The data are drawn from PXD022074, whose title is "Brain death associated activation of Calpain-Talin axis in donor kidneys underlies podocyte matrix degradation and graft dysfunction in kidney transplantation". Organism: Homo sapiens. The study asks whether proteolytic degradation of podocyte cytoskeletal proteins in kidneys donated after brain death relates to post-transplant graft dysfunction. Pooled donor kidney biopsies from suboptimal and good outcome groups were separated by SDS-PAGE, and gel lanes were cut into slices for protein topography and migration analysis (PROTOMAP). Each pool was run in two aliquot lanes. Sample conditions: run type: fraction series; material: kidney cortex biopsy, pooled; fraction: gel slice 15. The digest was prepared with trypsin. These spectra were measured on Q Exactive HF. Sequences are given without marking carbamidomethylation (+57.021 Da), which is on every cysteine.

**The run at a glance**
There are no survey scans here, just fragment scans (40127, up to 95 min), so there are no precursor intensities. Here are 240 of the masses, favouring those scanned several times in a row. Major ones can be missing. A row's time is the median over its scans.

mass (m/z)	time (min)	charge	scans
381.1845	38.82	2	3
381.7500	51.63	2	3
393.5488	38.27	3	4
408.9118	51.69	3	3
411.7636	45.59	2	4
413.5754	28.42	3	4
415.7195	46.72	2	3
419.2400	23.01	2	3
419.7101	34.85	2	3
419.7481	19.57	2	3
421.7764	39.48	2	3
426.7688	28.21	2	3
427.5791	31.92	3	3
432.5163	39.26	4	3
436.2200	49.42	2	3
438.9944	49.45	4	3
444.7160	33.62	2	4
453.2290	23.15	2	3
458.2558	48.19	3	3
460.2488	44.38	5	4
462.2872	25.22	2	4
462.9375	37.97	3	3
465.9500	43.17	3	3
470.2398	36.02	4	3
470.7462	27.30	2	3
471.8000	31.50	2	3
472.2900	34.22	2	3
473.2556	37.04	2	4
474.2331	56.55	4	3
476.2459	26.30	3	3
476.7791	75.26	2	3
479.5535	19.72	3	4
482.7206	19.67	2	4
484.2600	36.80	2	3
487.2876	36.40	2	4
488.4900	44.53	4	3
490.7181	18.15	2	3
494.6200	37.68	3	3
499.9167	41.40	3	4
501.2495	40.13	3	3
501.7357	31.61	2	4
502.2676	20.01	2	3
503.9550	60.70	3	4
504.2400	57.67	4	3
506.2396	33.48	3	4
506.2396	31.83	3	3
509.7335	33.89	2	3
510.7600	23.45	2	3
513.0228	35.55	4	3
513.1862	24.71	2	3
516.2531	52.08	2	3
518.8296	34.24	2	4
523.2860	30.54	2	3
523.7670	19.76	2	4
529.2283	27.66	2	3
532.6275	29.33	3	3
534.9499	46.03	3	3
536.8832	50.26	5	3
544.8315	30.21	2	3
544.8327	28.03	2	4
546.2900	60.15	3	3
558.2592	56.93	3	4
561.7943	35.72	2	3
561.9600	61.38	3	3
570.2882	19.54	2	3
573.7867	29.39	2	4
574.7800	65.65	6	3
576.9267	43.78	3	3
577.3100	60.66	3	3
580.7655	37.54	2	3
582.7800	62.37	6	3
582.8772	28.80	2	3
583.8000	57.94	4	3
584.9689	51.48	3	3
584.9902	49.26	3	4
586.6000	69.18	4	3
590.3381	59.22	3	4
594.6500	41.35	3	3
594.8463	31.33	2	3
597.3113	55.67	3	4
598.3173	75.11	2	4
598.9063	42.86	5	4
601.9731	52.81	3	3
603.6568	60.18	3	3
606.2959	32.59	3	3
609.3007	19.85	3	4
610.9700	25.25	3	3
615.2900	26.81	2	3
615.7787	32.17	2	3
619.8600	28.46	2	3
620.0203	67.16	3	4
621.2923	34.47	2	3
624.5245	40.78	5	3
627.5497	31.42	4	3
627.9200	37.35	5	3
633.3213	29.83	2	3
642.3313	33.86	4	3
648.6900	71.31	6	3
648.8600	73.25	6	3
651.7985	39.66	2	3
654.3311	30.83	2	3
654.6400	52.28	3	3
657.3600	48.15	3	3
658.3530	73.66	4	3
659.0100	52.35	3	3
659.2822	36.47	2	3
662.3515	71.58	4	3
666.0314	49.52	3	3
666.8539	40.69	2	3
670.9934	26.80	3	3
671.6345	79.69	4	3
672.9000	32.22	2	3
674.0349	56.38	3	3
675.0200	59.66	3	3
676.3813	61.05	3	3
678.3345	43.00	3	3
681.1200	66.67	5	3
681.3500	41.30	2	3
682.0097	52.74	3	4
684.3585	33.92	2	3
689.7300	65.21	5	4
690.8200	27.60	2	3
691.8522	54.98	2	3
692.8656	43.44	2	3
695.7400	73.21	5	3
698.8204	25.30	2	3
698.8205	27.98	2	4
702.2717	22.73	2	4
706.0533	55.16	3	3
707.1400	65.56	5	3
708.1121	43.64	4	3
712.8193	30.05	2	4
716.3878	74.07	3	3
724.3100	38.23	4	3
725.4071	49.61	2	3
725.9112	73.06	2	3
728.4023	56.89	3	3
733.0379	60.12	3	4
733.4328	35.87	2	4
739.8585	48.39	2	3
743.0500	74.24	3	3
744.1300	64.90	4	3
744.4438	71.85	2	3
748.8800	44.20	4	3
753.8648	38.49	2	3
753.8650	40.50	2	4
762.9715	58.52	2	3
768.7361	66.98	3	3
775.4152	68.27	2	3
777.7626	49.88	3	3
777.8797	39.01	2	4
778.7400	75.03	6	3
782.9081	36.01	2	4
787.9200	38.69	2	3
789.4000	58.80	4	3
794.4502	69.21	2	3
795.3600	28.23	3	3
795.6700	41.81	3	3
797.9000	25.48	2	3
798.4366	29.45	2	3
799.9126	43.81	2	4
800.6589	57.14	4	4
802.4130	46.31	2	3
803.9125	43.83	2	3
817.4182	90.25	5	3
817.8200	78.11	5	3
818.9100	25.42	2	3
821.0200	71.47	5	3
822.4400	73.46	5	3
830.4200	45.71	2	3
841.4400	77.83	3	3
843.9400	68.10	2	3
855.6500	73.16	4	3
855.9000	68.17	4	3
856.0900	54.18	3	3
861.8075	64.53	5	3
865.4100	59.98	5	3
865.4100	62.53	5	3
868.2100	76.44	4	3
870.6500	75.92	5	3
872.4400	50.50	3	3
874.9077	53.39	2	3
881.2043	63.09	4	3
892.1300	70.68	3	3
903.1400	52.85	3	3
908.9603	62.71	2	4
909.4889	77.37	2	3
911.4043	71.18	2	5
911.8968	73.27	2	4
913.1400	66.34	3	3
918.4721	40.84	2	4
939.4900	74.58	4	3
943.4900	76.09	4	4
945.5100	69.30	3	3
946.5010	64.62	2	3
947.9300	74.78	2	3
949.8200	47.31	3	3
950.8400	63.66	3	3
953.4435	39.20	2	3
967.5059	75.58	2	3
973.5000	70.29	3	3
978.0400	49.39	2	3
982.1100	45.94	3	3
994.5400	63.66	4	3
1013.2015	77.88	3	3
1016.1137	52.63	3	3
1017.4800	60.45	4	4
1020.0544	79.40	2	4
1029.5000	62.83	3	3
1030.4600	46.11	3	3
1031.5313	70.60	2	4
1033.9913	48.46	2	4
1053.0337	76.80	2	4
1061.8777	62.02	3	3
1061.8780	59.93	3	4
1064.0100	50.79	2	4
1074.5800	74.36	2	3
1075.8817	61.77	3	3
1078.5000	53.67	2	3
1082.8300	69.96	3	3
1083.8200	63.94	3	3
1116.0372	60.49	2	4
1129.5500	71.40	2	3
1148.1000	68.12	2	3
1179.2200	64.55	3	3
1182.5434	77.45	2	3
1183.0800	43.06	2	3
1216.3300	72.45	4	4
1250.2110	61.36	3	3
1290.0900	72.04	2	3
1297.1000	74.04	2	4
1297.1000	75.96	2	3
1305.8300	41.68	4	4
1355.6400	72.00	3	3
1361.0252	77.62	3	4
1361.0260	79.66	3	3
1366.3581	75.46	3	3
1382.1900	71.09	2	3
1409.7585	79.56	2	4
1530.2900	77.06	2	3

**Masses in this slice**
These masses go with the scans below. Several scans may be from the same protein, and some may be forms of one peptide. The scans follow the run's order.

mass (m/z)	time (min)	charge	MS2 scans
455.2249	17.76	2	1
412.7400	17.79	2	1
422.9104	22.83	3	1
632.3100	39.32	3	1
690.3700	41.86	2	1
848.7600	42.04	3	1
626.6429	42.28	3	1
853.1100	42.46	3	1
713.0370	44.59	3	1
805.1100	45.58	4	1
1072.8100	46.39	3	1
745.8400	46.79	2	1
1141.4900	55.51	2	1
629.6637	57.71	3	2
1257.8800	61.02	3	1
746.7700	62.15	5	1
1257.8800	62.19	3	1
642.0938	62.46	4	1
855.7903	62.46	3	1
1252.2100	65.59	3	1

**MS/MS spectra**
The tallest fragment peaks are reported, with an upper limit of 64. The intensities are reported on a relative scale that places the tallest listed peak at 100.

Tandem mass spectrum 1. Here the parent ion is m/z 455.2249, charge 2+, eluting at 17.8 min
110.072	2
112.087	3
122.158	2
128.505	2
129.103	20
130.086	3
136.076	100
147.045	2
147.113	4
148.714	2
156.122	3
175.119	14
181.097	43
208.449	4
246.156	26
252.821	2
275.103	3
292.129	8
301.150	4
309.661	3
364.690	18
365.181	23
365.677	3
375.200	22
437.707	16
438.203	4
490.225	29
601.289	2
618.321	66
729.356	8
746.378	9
Matched peaks: 175.12 y(1) +R, 246.16 y(2) +A, 375.20 y(3) +E, 490.23 y(4) +D, 618.32 y(5) +K, 309.66 y(5)^2, 746.38 y(6) +Q, 292.13 b(2) +YQ, 601.29 y(5)-NH3, 301.15 y(5)-NH3^2, 729.36 y(6)-NH3, 364.69 y(6)-H2O^2, 365.18 y(6)-NH3^2, 275.10 b(2)-NH3, 112.09 imm R-NH3, 136.08 imm Y
Proposed sequence: YQKDEAR (0.99)
From: S-methylmethionine--homocysteine S-methyltransferase BHMT2 (BHMT2, Q9H2M3)

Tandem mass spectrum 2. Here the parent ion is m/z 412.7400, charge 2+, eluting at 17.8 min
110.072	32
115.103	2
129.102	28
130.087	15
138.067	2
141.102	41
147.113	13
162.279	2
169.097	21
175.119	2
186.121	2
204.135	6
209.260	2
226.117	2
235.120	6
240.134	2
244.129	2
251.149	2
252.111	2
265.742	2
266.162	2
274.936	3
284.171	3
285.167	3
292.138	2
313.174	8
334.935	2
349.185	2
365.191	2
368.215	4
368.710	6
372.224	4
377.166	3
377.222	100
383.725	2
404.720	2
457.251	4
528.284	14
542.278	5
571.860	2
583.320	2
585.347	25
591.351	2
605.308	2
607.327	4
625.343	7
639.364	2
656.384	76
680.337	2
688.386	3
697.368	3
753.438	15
Matched peaks: 147.11 y(1) +K, 372.22 y(4) +PGA, 585.35 y(6) +GR, 656.38 y(7) +A, 753.44 y(8) +P, 377.22 y(8)^2, 169.10 b(2) +AP, 240.13 b(3) +A, 607.33 b(7), 129.10 y(1)-H2O, 130.09 y(1)-NH3, 368.71 y(8)-NH3^2, 141.10 a(2), 226.12 internal-PAG, 285.17 internal-AGR
Proposed sequence: APAGRPGAK (0.99)
From: S-methylmethionine--homocysteine S-methyltransferase BHMT2 (BHMT2, Q9H2M3)

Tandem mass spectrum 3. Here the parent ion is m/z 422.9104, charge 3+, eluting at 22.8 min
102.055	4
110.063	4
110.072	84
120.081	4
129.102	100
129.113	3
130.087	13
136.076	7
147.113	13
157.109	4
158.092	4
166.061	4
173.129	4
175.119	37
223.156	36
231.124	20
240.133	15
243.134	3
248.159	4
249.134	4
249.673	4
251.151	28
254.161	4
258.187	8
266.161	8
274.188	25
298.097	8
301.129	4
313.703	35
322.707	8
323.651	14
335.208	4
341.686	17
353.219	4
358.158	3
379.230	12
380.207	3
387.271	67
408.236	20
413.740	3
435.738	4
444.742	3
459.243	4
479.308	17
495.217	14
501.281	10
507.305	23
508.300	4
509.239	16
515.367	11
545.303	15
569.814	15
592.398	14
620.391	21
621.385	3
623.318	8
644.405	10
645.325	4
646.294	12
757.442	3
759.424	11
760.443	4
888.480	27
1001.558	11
Matched peaks: 175.12 y(1) +R, 274.19 y(2) +V, 387.27 y(3) +L, 515.37 y(4) +K, 258.19 y(4)^2, 644.41 y(5) +E, 322.71 y(5)^2, 888.48 y(7) +ED, 444.74 y(7)^2, 1001.56 y(8) +I, 501.28 y(8)^2, 569.81 y(9)^2 +H, 266.16 b(2) +KH, 623.32 b(5) +IED, 157.11 y(1)-H2O, 158.09 y(1)-NH3, 249.67 y(4)-NH3^2, 313.70 y(5)-H2O^2, 435.74 y(7)-H2O^2, 249.13 b(2)-NH3, 223.16 internal-HI-CO, 243.13 internal-IE, 251.15 internal-HI, 358.16 internal-IED, 495.22 internal-HIED, 102.06 imm E, 110.07 imm H, 129.11 imm R
Proposed sequence: KHIEDEKLVR (0.99)
From: Branched-chain alpha-ketoacid dehydrogenase kinase (BCKDK, O14874)
Likely interfering peptide: RPPGVLHCTTK (3+, m/z 422.56): 147.11 y(1), 248.16 y(2), 254.16 b(2), 408.24 b(4), 507.31 b(5), 509.24 y(4), 620.39 b(6), 646.29 y(5), 757.44 b(7)

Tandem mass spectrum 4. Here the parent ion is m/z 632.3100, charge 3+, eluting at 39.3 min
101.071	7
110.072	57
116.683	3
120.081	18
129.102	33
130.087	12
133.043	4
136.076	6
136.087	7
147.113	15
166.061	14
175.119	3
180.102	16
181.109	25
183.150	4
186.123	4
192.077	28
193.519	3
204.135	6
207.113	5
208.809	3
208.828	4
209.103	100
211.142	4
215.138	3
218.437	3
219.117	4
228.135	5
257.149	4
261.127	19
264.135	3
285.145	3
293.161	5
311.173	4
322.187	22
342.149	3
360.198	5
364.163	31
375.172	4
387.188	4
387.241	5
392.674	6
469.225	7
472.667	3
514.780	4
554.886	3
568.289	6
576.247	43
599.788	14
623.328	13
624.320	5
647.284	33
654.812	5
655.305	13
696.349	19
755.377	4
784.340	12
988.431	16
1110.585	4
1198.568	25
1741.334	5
Matched peaks: 147.11 y(1) +K, 204.14 y(2) +G, 364.16 y(3) +C, 576.25 y(5) +PD, 647.28 y(6) +A, 784.34 y(7) +H, 392.67 y(7)^2, 988.43 y(9) +GF, 1198.57 y(11) +PL, 599.79 y(11)^2, 209.10 b(2) +AH, 322.19 b(3) +L, 469.23 b(4) +M(ox), 568.29 b(5) +V, 696.35 b(6) +Q, 1110.59 b(10), 624.32 b(11)^2 +H, 129.10 y(1)-H2O, 130.09 y(1)-NH3, 186.12 y(2)-H2O, 654.81 y(12)-H2O^2, 655.31 y(12)-NH3^2, 181.11 a(2), 228.14 internal-VQ, 261.13 internal-LM(ox), 360.20 internal-LM(ox)V, 375.17 internal-M(ox)VQ, 623.33 internal-PLGFHA, 101.07 imm Q, 110.07 imm H, 120.08 imm F, 133.04 imm C(cam)
Proposed sequence: AHLM(ox)VQPLGFHAPDCGK as its M+1 isotope (0.99)
From: S-methylmethionine--homocysteine S-methyltransferase BHMT2 (BHMT2, Q9H2M3)

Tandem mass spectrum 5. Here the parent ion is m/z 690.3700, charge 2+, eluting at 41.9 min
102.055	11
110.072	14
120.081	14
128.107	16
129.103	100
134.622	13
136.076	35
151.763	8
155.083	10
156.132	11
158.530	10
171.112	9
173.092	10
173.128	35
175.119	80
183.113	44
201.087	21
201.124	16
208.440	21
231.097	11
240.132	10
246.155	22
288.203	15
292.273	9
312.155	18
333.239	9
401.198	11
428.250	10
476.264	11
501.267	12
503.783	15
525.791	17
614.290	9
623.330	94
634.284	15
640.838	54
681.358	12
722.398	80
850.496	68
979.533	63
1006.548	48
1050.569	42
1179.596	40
Matched peaks: 175.12 y(1) +R, 246.16 y(2) +A, 476.26 y(4) +MV, 623.33 y(5) +F, 722.40 y(6) +V, 850.50 y(7) +K, 979.53 y(8) +E, 1050.57 y(9) +A, 525.79 y(9)^2, 1179.60 y(10) +E, 640.84 y(11)^2 +T, 201.12 b(2) +VT, 401.20 b(4) +EA, 183.11 b(2)-H2O, 312.16 b(3)-H2O, 173.13 a(2), 681.36 precursor-H2O^2, 171.11 internal-VA, 173.09 internal-EA-CO, 201.09 internal-EA, 231.10 internal-TE, 428.25 internal-AEKV, 102.06 imm E, 120.08 imm F
Proposed sequence: VTEAEKVFMVAR (0.99)
From: Mitochondrial potassium channel (CCDC51, Q96ER9)

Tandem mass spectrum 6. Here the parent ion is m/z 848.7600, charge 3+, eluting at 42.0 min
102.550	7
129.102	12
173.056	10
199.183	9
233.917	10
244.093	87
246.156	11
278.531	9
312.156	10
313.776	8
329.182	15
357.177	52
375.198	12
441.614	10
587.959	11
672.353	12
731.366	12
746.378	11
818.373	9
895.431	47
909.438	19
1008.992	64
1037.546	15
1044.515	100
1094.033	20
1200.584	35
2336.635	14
Matched peaks: 246.16 y(2) +AR, 375.20 y(3) +E, 746.38 y(6) +QKD, 909.44 y(7) +Y, 1037.55 y(8) +K, 1200.58 y(9) +Y, 895.43 y(14)^2, 1008.99 y(17)^2 +GGI, 1044.52 y(18)^2 +A, 1094.03 y(19)^2 +V, 173.06 b(2) +GD, 244.09 b(3) +A, 357.18 b(4) +L, 329.18 a(4)
Proposed sequence: GDALVAGGICQTSIYKYQKDEAR as its M+1 isotope (0.99)
From: S-methylmethionine--homocysteine S-methyltransferase BHMT2 (BHMT2, Q9H2M3)

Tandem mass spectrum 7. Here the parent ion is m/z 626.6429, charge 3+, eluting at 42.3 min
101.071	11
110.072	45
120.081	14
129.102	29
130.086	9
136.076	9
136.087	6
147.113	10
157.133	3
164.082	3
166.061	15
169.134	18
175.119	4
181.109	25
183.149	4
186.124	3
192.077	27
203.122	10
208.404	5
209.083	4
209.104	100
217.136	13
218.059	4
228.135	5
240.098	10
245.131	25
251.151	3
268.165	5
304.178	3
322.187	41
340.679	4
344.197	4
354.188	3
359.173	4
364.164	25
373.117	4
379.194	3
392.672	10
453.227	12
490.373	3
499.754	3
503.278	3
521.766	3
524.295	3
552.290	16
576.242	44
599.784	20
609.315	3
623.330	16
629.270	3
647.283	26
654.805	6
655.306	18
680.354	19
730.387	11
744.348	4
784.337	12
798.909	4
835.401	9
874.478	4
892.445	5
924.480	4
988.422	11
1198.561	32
Matched peaks: 147.11 y(1) +K, 364.16 y(3) +CG, 240.10 y(4)^2 +D, 576.24 y(5) +P, 647.28 y(6) +A, 784.34 y(7) +H, 392.67 y(7)^2, 988.42 y(9) +GF, 1198.56 y(11) +PL, 599.78 y(11)^2, 835.40 y(15)^2, 209.10 b(2) +AH, 322.19 b(3) +L, 453.23 b(4) +M, 552.29 b(5) +V, 680.35 b(6) +Q, 340.68 b(6)^2, 129.10 y(1)-H2O, 130.09 y(1)-NH3, 186.12 y(2)-H2O, 629.27 y(6)-H2O, 654.81 y(12)-H2O^2, 655.31 y(12)-NH3^2, 304.18 b(3)-H2O, 181.11 a(2), 524.30 a(5), 217.14 internal-LM-CO, 218.06 internal-CG, 228.14 internal-VQ, 245.13 internal-LM, 251.15 internal-HL, 268.17 internal-PLG, 344.20 internal-LMV, 359.17 internal-MVQ, 373.12 internal-PDC, 623.33 internal-PLGFHA, 101.07 imm Q, 110.07 imm H, 120.08 imm F
Proposed sequence: AHLMVQPLGFHAPDCGK (0.99)
From: S-methylmethionine--homocysteine S-methyltransferase BHMT2 (BHMT2, Q9H2M3)

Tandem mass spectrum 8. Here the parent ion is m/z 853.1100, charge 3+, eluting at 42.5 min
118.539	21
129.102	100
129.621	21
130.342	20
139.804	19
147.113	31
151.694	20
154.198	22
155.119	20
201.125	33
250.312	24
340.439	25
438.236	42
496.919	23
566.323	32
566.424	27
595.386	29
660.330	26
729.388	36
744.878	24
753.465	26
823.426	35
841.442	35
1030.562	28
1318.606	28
Matched peaks: 147.11 y(1) +K, 438.24 y(3) +YQ, 566.32 y(4) +K, 729.39 y(5) +Y, 1030.56 y(8) +TSI, 744.88 y(12)^2, 841.44 b(9), 129.10 y(1)-H2O, 823.43 b(9)-H2O, 201.13 a(2)
Proposed sequence: EVAGKGDALVAGGICQTSIYKYQK as its M+1 isotope (0.85); or anything else (0.15)
From: S-methylmethionine--homocysteine S-methyltransferase BHMT2 (BHMT2, Q9H2M3)

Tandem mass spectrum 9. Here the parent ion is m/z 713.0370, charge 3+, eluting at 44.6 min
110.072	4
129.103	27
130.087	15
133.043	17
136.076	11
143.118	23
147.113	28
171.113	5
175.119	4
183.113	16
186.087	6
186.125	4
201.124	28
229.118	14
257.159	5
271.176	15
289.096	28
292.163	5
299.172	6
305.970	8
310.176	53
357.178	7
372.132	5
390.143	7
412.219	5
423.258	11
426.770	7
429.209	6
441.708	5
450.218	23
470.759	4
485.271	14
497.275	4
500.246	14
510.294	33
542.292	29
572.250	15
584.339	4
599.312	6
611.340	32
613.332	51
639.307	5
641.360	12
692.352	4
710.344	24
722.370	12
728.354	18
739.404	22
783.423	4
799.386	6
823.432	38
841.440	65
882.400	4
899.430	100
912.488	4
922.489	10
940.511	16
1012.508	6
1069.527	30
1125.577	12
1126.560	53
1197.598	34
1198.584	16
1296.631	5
Matched peaks: 147.11 y(1) +K, 310.18 y(2) +Y, 423.26 y(3) +I, 510.29 y(4) +S, 611.34 y(5) +T, 739.40 y(6) +Q, 899.43 y(7) +C, 450.22 y(7)^2, 1012.51 y(8) +I, 1069.53 y(9) +G, 1126.56 y(10) +G, 1197.60 y(11) +A, 229.12 b(2) +EV, 357.18 b(4) +AG, 485.27 b(5) +K, 542.29 b(6) +G, 728.35 b(8) +DA, 841.44 b(9) +L, 940.51 b(10) +V, 470.76 b(10)^2, 1125.58 b(13) +AGG, 129.10 y(1)-H2O, 130.09 y(1)-NH3, 292.16 y(2)-H2O, 722.37 y(6)-NH3, 882.40 y(7)-NH3, 441.71 y(7)-NH3^2, 639.31 b(7)-H2O, 710.34 b(8)-H2O, 823.43 b(9)-H2O, 412.22 b(9)-H2O^2, 922.49 b(10)-H2O, 497.28 b(11)-H2O^2, 201.12 a(2), 143.12 internal-VA-CO, 171.11 internal-VA, 186.09 internal-AGG, 186.13 internal-GK, 257.16 internal-AGK, 289.10 internal-CQ, 299.17 internal-AGGI, 372.13 internal-CQT-H2O, 390.14 internal-CQT, 133.04 imm C(cam), 136.08 imm Y
Proposed sequence: EVAGKGDALVAGGICQTSIYK (0.99)
From: S-methylmethionine--homocysteine S-methyltransferase BHMT2 (BHMT2, Q9H2M3)

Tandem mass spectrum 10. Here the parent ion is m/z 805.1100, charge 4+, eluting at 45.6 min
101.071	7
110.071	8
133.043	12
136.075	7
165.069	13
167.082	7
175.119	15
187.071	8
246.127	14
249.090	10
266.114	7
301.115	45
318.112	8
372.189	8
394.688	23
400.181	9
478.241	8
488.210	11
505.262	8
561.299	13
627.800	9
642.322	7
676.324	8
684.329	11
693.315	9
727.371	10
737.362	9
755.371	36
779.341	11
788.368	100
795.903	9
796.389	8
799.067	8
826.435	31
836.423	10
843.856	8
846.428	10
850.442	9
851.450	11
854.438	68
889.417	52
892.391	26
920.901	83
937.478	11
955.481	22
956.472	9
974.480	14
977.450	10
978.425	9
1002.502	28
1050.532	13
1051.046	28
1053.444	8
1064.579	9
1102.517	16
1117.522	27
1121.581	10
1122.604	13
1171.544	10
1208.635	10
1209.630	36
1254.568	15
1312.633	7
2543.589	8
Matched peaks: 175.12 y(1) +R, 505.26 y(4) +CAV, 788.37 y(7) +PGE, 394.69 y(7)^2, 889.42 y(8) +T, 1002.50 y(9) +I, 1117.52 y(10) +D, 1254.57 y(11) +H, 627.80 y(11)^2, 693.32 y(12)^2 +M, 779.34 y(14)^2 +GD, 843.86 y(15)^2 +E, 892.39 y(16)^2 +P, 920.90 y(17)^2 +G, 977.45 y(18)^2 +I, 488.21 b(4), 684.33 b(6) +PV, 755.37 b(7) +A, 854.44 b(8) +V, 955.48 b(9) +T, 478.24 b(9)^2, 1102.52 b(10) +M(ox), 737.36 b(7)-H2O, 836.42 b(8)-H2O, 937.48 b(9)-H2O, 727.37 a(7), 826.44 a(8), 187.07 internal-EG, 249.09 internal-TM(ox), 110.07 imm H, 133.04 imm C(cam)
Proposed sequence: ESDRPVAVTM(ox)CIGPEGDMHDITPGECAVR as its M+2 isotope (0.99)
From: S-methylmethionine--homocysteine S-methyltransferase BHMT2 (BHMT2, Q9H2M3)

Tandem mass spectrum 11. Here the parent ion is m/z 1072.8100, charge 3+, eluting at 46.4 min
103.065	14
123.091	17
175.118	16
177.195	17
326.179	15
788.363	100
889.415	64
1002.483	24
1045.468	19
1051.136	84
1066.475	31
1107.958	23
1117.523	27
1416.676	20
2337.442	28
Matched peaks: 175.12 y(1) +R, 788.36 y(7), 889.42 y(8) +T, 1117.52 y(10) +DI, 1051.14 precursor-CH4SO^3, 1066.48 precursor-H2O^3
Proposed sequence: ESDRPVAVTMCIGPEGDM(ox)HDITPGECAVR as its M+1 isotope (0.35); or ESDRPVAVTM(ox)CIGPEGDMHDITPGECAVR as its M+1 isotope (0.25); or anything else (0.40)
Localization is not certain.
From: S-methylmethionine--homocysteine S-methyltransferase BHMT2 (BHMT2, Q9H2M3), if the peptide is right

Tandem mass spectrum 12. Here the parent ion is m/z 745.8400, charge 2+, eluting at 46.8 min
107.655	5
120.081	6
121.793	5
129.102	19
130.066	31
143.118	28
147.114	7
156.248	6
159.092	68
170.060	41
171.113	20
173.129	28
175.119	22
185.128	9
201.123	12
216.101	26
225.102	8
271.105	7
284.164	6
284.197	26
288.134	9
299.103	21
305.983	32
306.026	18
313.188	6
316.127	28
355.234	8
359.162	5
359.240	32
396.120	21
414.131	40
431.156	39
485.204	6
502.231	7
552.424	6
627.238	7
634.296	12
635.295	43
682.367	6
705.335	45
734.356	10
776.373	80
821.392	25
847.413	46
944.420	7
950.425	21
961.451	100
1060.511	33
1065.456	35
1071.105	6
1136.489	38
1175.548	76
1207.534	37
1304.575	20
Matched peaks: 175.12 y(1) +R, 359.24 y(3) +LA, 634.30 y(5) +CD, 705.34 y(6) +A, 776.37 y(7) +A, 847.41 y(8) +A, 961.45 y(9) +N, 1060.51 y(10) +V, 1175.55 y(11) +D, 1304.58 y(12) +E, 316.13 b(2) +WE, 431.16 b(3) +D, 944.42 y(9)-NH3, 627.24 b(5)-NH3, 288.13 a(2), 185.13 internal-LA, 159.09 imm W
Proposed sequence: WEDVNAAACDLAR (0.99)
From: S-methylmethionine--homocysteine S-methyltransferase BHMT2 (BHMT2, Q9H2M3)
Likely interfering peptide: GILAADESVGTMGNR (2+, m/z 745.87): 171.11 b(2), 284.20 b(3), 355.23 b(4), 635.30 y(6), 734.36 y(7), 821.39 y(8), 1065.46 y(10), 1207.53 y(12)

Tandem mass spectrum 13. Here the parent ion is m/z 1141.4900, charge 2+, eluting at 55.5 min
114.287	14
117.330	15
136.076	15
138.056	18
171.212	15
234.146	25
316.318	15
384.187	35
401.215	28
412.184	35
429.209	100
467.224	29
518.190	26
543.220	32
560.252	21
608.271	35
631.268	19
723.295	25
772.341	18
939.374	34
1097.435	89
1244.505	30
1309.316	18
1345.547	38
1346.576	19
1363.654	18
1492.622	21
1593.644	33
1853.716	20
Matched peaks: 234.15 y(2) +SK, 608.27 y(5) +NME, 723.30 y(6) +D, 939.37 y(8) +SE, 1097.44 y(10) +SA, 1244.51 y(11) +F, 1345.55 y(12) +T, 1492.62 y(13) +F, 1593.64 y(14) +T, 429.21 b(5), 560.25 b(6) +M, 412.18 b(5)-NH3, 543.22 b(6)-NH3, 772.34 b(8)-NH3, 401.22 a(5)
Proposed sequence: AGSNVMQTFTFSASEDNMESK as its M+1 isotope (0.95)
From: S-methylmethionine--homocysteine S-methyltransferase BHMT2 (BHMT2, Q9H2M3)

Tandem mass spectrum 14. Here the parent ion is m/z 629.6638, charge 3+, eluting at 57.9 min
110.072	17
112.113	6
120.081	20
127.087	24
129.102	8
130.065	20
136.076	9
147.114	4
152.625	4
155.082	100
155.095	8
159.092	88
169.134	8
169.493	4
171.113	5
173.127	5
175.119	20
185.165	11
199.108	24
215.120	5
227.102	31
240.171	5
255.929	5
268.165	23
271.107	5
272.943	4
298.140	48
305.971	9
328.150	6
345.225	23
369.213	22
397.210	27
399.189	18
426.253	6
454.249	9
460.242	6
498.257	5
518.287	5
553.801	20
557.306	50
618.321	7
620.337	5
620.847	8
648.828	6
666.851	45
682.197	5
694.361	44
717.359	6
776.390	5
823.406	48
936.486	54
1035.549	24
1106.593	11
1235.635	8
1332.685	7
Matched peaks: 175.12 y(1) +R, 345.23 y(3) +AV, 557.31 y(5) +PD, 694.36 y(6) +H, 823.41 y(7) +E, 936.49 y(8) +I, 1035.55 y(9) +V, 518.29 y(9)^2, 1106.59 y(10) +A, 553.80 y(10)^2, 1235.64 y(11) +E, 618.32 y(11)^2, 1332.69 y(12) +P, 666.85 y(12)^2, 155.08 b(2) +(+26)-AG, 268.17 b(3) +L, 454.25 b(4) +W, 460.24 y(8)-NH3^2, 127.09 a(2), 240.17 a(3), 426.25 a(4), 171.11 internal-GL, 199.11 internal-TP, 227.10 internal-PE, 298.14 internal-PEA, 328.15 internal-TPE, 397.21 internal-PEAV, 399.19 internal-TPEA, 110.07 imm H, 159.09 imm W
Proposed sequence: (+26)-AGLWTPEAVIEHPDAVR (0.85); or anything else (0.15)
From: S-methylmethionine--homocysteine S-methyltransferase BHMT2 (BHMT2, Q9H2M3)

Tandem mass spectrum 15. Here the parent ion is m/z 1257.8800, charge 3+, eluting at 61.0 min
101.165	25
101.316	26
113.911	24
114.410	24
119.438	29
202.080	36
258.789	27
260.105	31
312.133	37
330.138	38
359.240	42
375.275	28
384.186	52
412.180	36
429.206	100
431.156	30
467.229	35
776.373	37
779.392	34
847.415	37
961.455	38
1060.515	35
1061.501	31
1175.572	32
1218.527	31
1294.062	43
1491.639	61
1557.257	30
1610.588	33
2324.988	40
Matched peaks: 359.24 y(3) +LAR, 776.37 y(7), 847.42 y(8) +A, 961.46 y(9) +N, 1060.52 y(10) +V, 330.14 b(4), 429.21 b(5) +V, 312.13 b(4)-H2O, 412.18 b(5)-NH3, 431.16 internal-WED
Proposed sequence: AGSNVMQTFTFSASEDNM(ox)ESKWEDVNAAACDLAR as its M+3 isotope (0.35); or AGSNVM(ox)QTFTFSASEDNMESKWEDVNAAACDLAR as its M+3 isotope (0.10); or AGSNVMQTFTFSASEDNMESKW(ox)EDVNAAACDLAR as its M+3 isotope (0.05); or anything else (0.50)
Localization is not certain.
From: S-methylmethionine--homocysteine S-methyltransferase BHMT2 (BHMT2, Q9H2M3), if the peptide is right

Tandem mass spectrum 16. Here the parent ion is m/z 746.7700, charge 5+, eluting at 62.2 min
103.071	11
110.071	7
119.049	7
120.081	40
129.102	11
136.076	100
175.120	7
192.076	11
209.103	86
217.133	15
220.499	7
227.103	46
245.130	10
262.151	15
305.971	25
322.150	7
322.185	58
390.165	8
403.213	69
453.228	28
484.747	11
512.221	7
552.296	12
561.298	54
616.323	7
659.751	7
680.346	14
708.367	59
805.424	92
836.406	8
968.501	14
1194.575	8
Matched peaks: 175.12 y(1) +R, 262.15 y(2) +S, 561.30 y(5) +GLE, 708.37 y(6) +F, 805.42 y(7) +P, 403.21 y(7)^2, 484.75 y(8)^2 +Y, 1194.58 y(10) +PE, 209.10 b(2) +AH, 322.19 b(3) +L, 453.23 b(4) +M, 552.30 b(5) +V, 680.35 b(6) +Q, 616.32 b(11)^2, 227.10 internal-PE, 245.13 internal-LM, 322.15 internal-HAP(ox), 390.17 internal-PEY, 110.07 imm H, 120.08 imm F, 136.08 imm Y
Proposed sequence: AHLMVQPLGFHAP(ox)DCGKEGFVDLPEYPFGLESR (0.45); or AHLMVQPLGFH(ox)APDCGKEGFVDLPEYPFGLESR (0.25); or AHLMVQP(ox)LGFHAPDCGKEGFVDLPEYPFGLESR (0.10); or AHLMVQPLGFHAPDCGKEGFVDLP(ox)EYPFGLESR (0.05)
Localization is not certain.
From: S-methylmethionine--homocysteine S-methyltransferase BHMT2 (BHMT2, Q9H2M3)

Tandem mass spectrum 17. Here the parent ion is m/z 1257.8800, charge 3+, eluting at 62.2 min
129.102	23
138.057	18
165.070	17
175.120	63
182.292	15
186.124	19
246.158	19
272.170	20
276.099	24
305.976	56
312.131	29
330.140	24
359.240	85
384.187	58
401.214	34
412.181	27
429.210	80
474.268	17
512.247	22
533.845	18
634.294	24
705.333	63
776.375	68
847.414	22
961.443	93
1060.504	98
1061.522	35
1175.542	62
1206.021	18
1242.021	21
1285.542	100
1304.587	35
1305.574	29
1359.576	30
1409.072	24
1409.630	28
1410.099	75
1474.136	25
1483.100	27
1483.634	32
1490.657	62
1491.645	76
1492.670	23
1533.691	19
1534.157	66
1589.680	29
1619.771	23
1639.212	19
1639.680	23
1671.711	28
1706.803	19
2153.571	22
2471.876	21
Matched peaks: 175.12 y(1) +R, 246.16 y(2) +A, 359.24 y(3) +L, 474.27 y(4) +D, 634.29 y(5) +C, 705.33 y(6) +A, 776.38 y(7) +A, 847.41 y(8) +A, 961.44 y(9) +N, 1060.50 y(10) +V, 1175.54 y(11) +D, 1304.59 y(12) +E, 1490.66 y(13) +W, 1206.02 y(21)^2, 330.14 b(4), 429.21 b(5) +V, 1474.14 y(26)-NH3^2, 312.13 b(4)-H2O, 412.18 b(5)-NH3, 512.25 b(6)-CH4SO, 1671.71 b(16)-H2O, 1639.68 b(30)-NH3^2, 401.21 a(5), 276.10 internal-M(ox)Q
Proposed sequence: AGSNVM(ox)QTFTFSASEDNMESKWEDVNAAACDLAR as its M+3 isotope (0.60); or AGSNVMQTFTFSASEDNM(ox)ESKWEDVNAAACDLAR as its M+3 isotope (0.20); or AGSNVMQTFTFSASEDN(deam)M(ox)ESKWEDVNAAACDLAR as its M+2 isotope (0.05); or anything else (0.15)
From: S-methylmethionine--homocysteine S-methyltransferase BHMT2 (BHMT2, Q9H2M3)

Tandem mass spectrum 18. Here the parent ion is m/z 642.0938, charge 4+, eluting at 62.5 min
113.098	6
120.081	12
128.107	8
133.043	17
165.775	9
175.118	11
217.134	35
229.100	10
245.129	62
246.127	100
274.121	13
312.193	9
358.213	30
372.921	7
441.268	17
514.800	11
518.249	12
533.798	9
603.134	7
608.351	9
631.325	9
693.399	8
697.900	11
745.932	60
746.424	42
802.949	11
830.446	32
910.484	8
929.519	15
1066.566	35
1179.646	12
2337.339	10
Matched peaks: 175.12 y(1) +R, 693.40 y(5), 830.45 y(6) +H, 929.52 y(7) +V, 1066.57 y(8) +H, 533.80 y(8)^2, 1179.65 y(9) +L, 745.93 y(12)^2 +PTI, 802.95 y(13)^2 +N, 274.12 b(2) +CL, 518.25 b(4) +PF, 631.33 b(5) +I, 133.04 a(1), 246.13 a(2), 217.13 internal-PF-CO, 245.13 internal-PF, 312.19 internal-PTI, 358.21 internal-LPF, 120.08 imm F
Proposed sequence: CLPFIIGCNPTILHVHELYIR (0.99)
From: Branched-chain alpha-ketoacid dehydrogenase kinase (BCKDK, O14874)

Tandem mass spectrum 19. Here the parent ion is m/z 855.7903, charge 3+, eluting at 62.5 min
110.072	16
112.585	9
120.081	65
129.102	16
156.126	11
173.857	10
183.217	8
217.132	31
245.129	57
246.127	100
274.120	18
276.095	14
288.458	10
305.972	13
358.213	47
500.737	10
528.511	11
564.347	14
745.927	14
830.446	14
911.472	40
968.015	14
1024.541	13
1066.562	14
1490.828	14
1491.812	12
The same neutral mass as scan 18, in a different charge state and at about the same time. The peaks in common include scan 18's b(2), y(6), y(8) and y(12)^2.
Matched peaks: 564.35 y(4), 830.45 y(6) +HE, 1066.56 y(8) +HV, 1490.83 y(12), 745.93 y(12)^2, 911.47 y(15)^2 +GCN, 968.02 y(16)^2 +I, 1024.54 y(17)^2 +I, 274.12 b(2) +CL, 246.13 a(2), 217.13 internal-PF-CO, 245.13 internal-PF, 358.21 internal-LPF, 110.07 imm H, 120.08 imm F
Proposed sequence: CLPFIIGCNPTILHVHELYIR (0.90)
From: Branched-chain alpha-ketoacid dehydrogenase kinase (BCKDK, O14874)

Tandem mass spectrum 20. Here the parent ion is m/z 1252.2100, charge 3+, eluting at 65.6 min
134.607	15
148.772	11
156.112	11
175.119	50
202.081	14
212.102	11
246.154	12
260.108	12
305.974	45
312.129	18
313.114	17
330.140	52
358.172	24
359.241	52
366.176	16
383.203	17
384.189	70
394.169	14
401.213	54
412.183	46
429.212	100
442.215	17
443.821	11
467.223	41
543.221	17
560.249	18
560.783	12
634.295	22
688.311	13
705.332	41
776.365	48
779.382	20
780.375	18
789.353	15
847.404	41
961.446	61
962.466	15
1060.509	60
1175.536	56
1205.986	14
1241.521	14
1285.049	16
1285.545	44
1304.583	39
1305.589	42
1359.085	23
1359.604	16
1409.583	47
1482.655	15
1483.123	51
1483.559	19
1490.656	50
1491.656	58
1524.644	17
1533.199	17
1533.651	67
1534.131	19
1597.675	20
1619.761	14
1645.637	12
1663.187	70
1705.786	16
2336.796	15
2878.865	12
Matched peaks: 175.12 y(1) +R, 246.15 y(2) +A, 359.24 y(3) +L, 634.30 y(5) +CD, 705.33 y(6) +A, 776.37 y(7) +A, 847.40 y(8) +A, 961.45 y(9) +N, 1060.51 y(10) +V, 1175.54 y(11) +D, 1304.58 y(12) +E, 1490.66 y(13) +W, 1705.79 y(15) +SK, 1285.55 y(23)^2, 1359.09 y(24)^2 +F, 1409.58 y(25)^2 +T, 1483.12 y(26)^2 +F, 1533.65 y(27)^2 +T, 1597.68 y(28)^2 +Q, 1663.19 y(29)^2 +M, 330.14 b(4), 429.21 b(5) +V, 560.25 b(6) +M, 688.31 b(7) +Q, 789.35 b(8) +T, 1524.64 y(27)-H2O^2, 312.13 b(4)-H2O, 313.11 b(4)-NH3, 412.18 b(5)-NH3, 543.22 b(6)-NH3, 401.21 a(5), 202.08 internal-SN, 358.17 internal-GSNV, 1305.59 y(12) 13C, 1491.66 y(13) 13C
Proposed sequence: AGSNVMQTFTFSASEDN(deam)MESKWEDVNAAACDLAR as its M+1 isotope (0.90)
From: S-methylmethionine--homocysteine S-methyltransferase BHMT2 (BHMT2, Q9H2M3)

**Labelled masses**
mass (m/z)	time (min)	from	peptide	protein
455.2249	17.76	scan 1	YQKDEAR	BHMT2
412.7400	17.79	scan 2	APAGRPGAK	BHMT2
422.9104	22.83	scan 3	KHIEDEKLVR	BCKDK
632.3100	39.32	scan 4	AHLM(ox)VQPLGFHAPDCGK as its M+1 isotope	BHMT2
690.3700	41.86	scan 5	VTEAEKVFMVAR	CCDC51
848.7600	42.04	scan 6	GDALVAGGICQTSIYKYQKDEAR as its M+1 isotope	BHMT2
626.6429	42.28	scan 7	AHLMVQPLGFHAPDCGK	BHMT2
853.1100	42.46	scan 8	EVAGKGDALVAGGICQTSIYKYQK as its M+1 isotope	BHMT2
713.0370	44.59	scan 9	EVAGKGDALVAGGICQTSIYK	BHMT2
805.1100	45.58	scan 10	ESDRPVAVTM(ox)CIGPEGDMHDITPGECAVR as its M+2 isotope	BHMT2
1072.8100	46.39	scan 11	ESDRPVAVTMCIGPEGDM(ox)HDITPGECAVR as its M+1 isotope (only a guess)	BHMT2, if the peptide is right
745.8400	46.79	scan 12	WEDVNAAACDLAR	BHMT2
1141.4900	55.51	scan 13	AGSNVMQTFTFSASEDNMESK as its M+1 isotope	BHMT2
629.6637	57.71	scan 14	(+26)-AGLWTPEAVIEHPDAVR	BHMT2
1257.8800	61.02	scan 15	AGSNVMQTFTFSASEDNM(ox)ESKWEDVNAAACDLAR as its M+3 isotope (only a guess)	BHMT2, if the peptide is right
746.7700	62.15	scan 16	AHLMVQPLGFHAP(ox)DCGKEGFVDLPEYPFGLESR (site uncertain)	BHMT2
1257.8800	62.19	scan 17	AGSNVM(ox)QTFTFSASEDNMESKWEDVNAAACDLAR as its M+3 isotope (modification uncertain)	BHMT2
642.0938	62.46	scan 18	CLPFIIGCNPTILHVHELYIR	BCKDK
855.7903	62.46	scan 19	CLPFIIGCNPTILHVHELYIR	BCKDK
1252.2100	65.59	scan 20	AGSNVMQTFTFSASEDN(deam)MESKWEDVNAAACDLAR as its M+1 isotope	BHMT2

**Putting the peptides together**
- Scans 1, 2, 4, 6, 7, 8, 9, 10, 12, 13, 14, 16, 17 and 20: 12 peptides of S-methylmethionine--homocysteine S-methyltransferase BHMT2 (BHMT2, Q9H2M3). These scans cover residues 2-10, 41-57, 66-127, 167-195 and 233-265 of its 363 residues. Scans 11 and 15 may belong here too.
- Scans 3, 18 and 19: 2 peptides of Branched-chain alpha-ketoacid dehydrogenase kinase (BCKDK, O14874). These scans cover residues 111-131 and 178-187 of its 412 residues.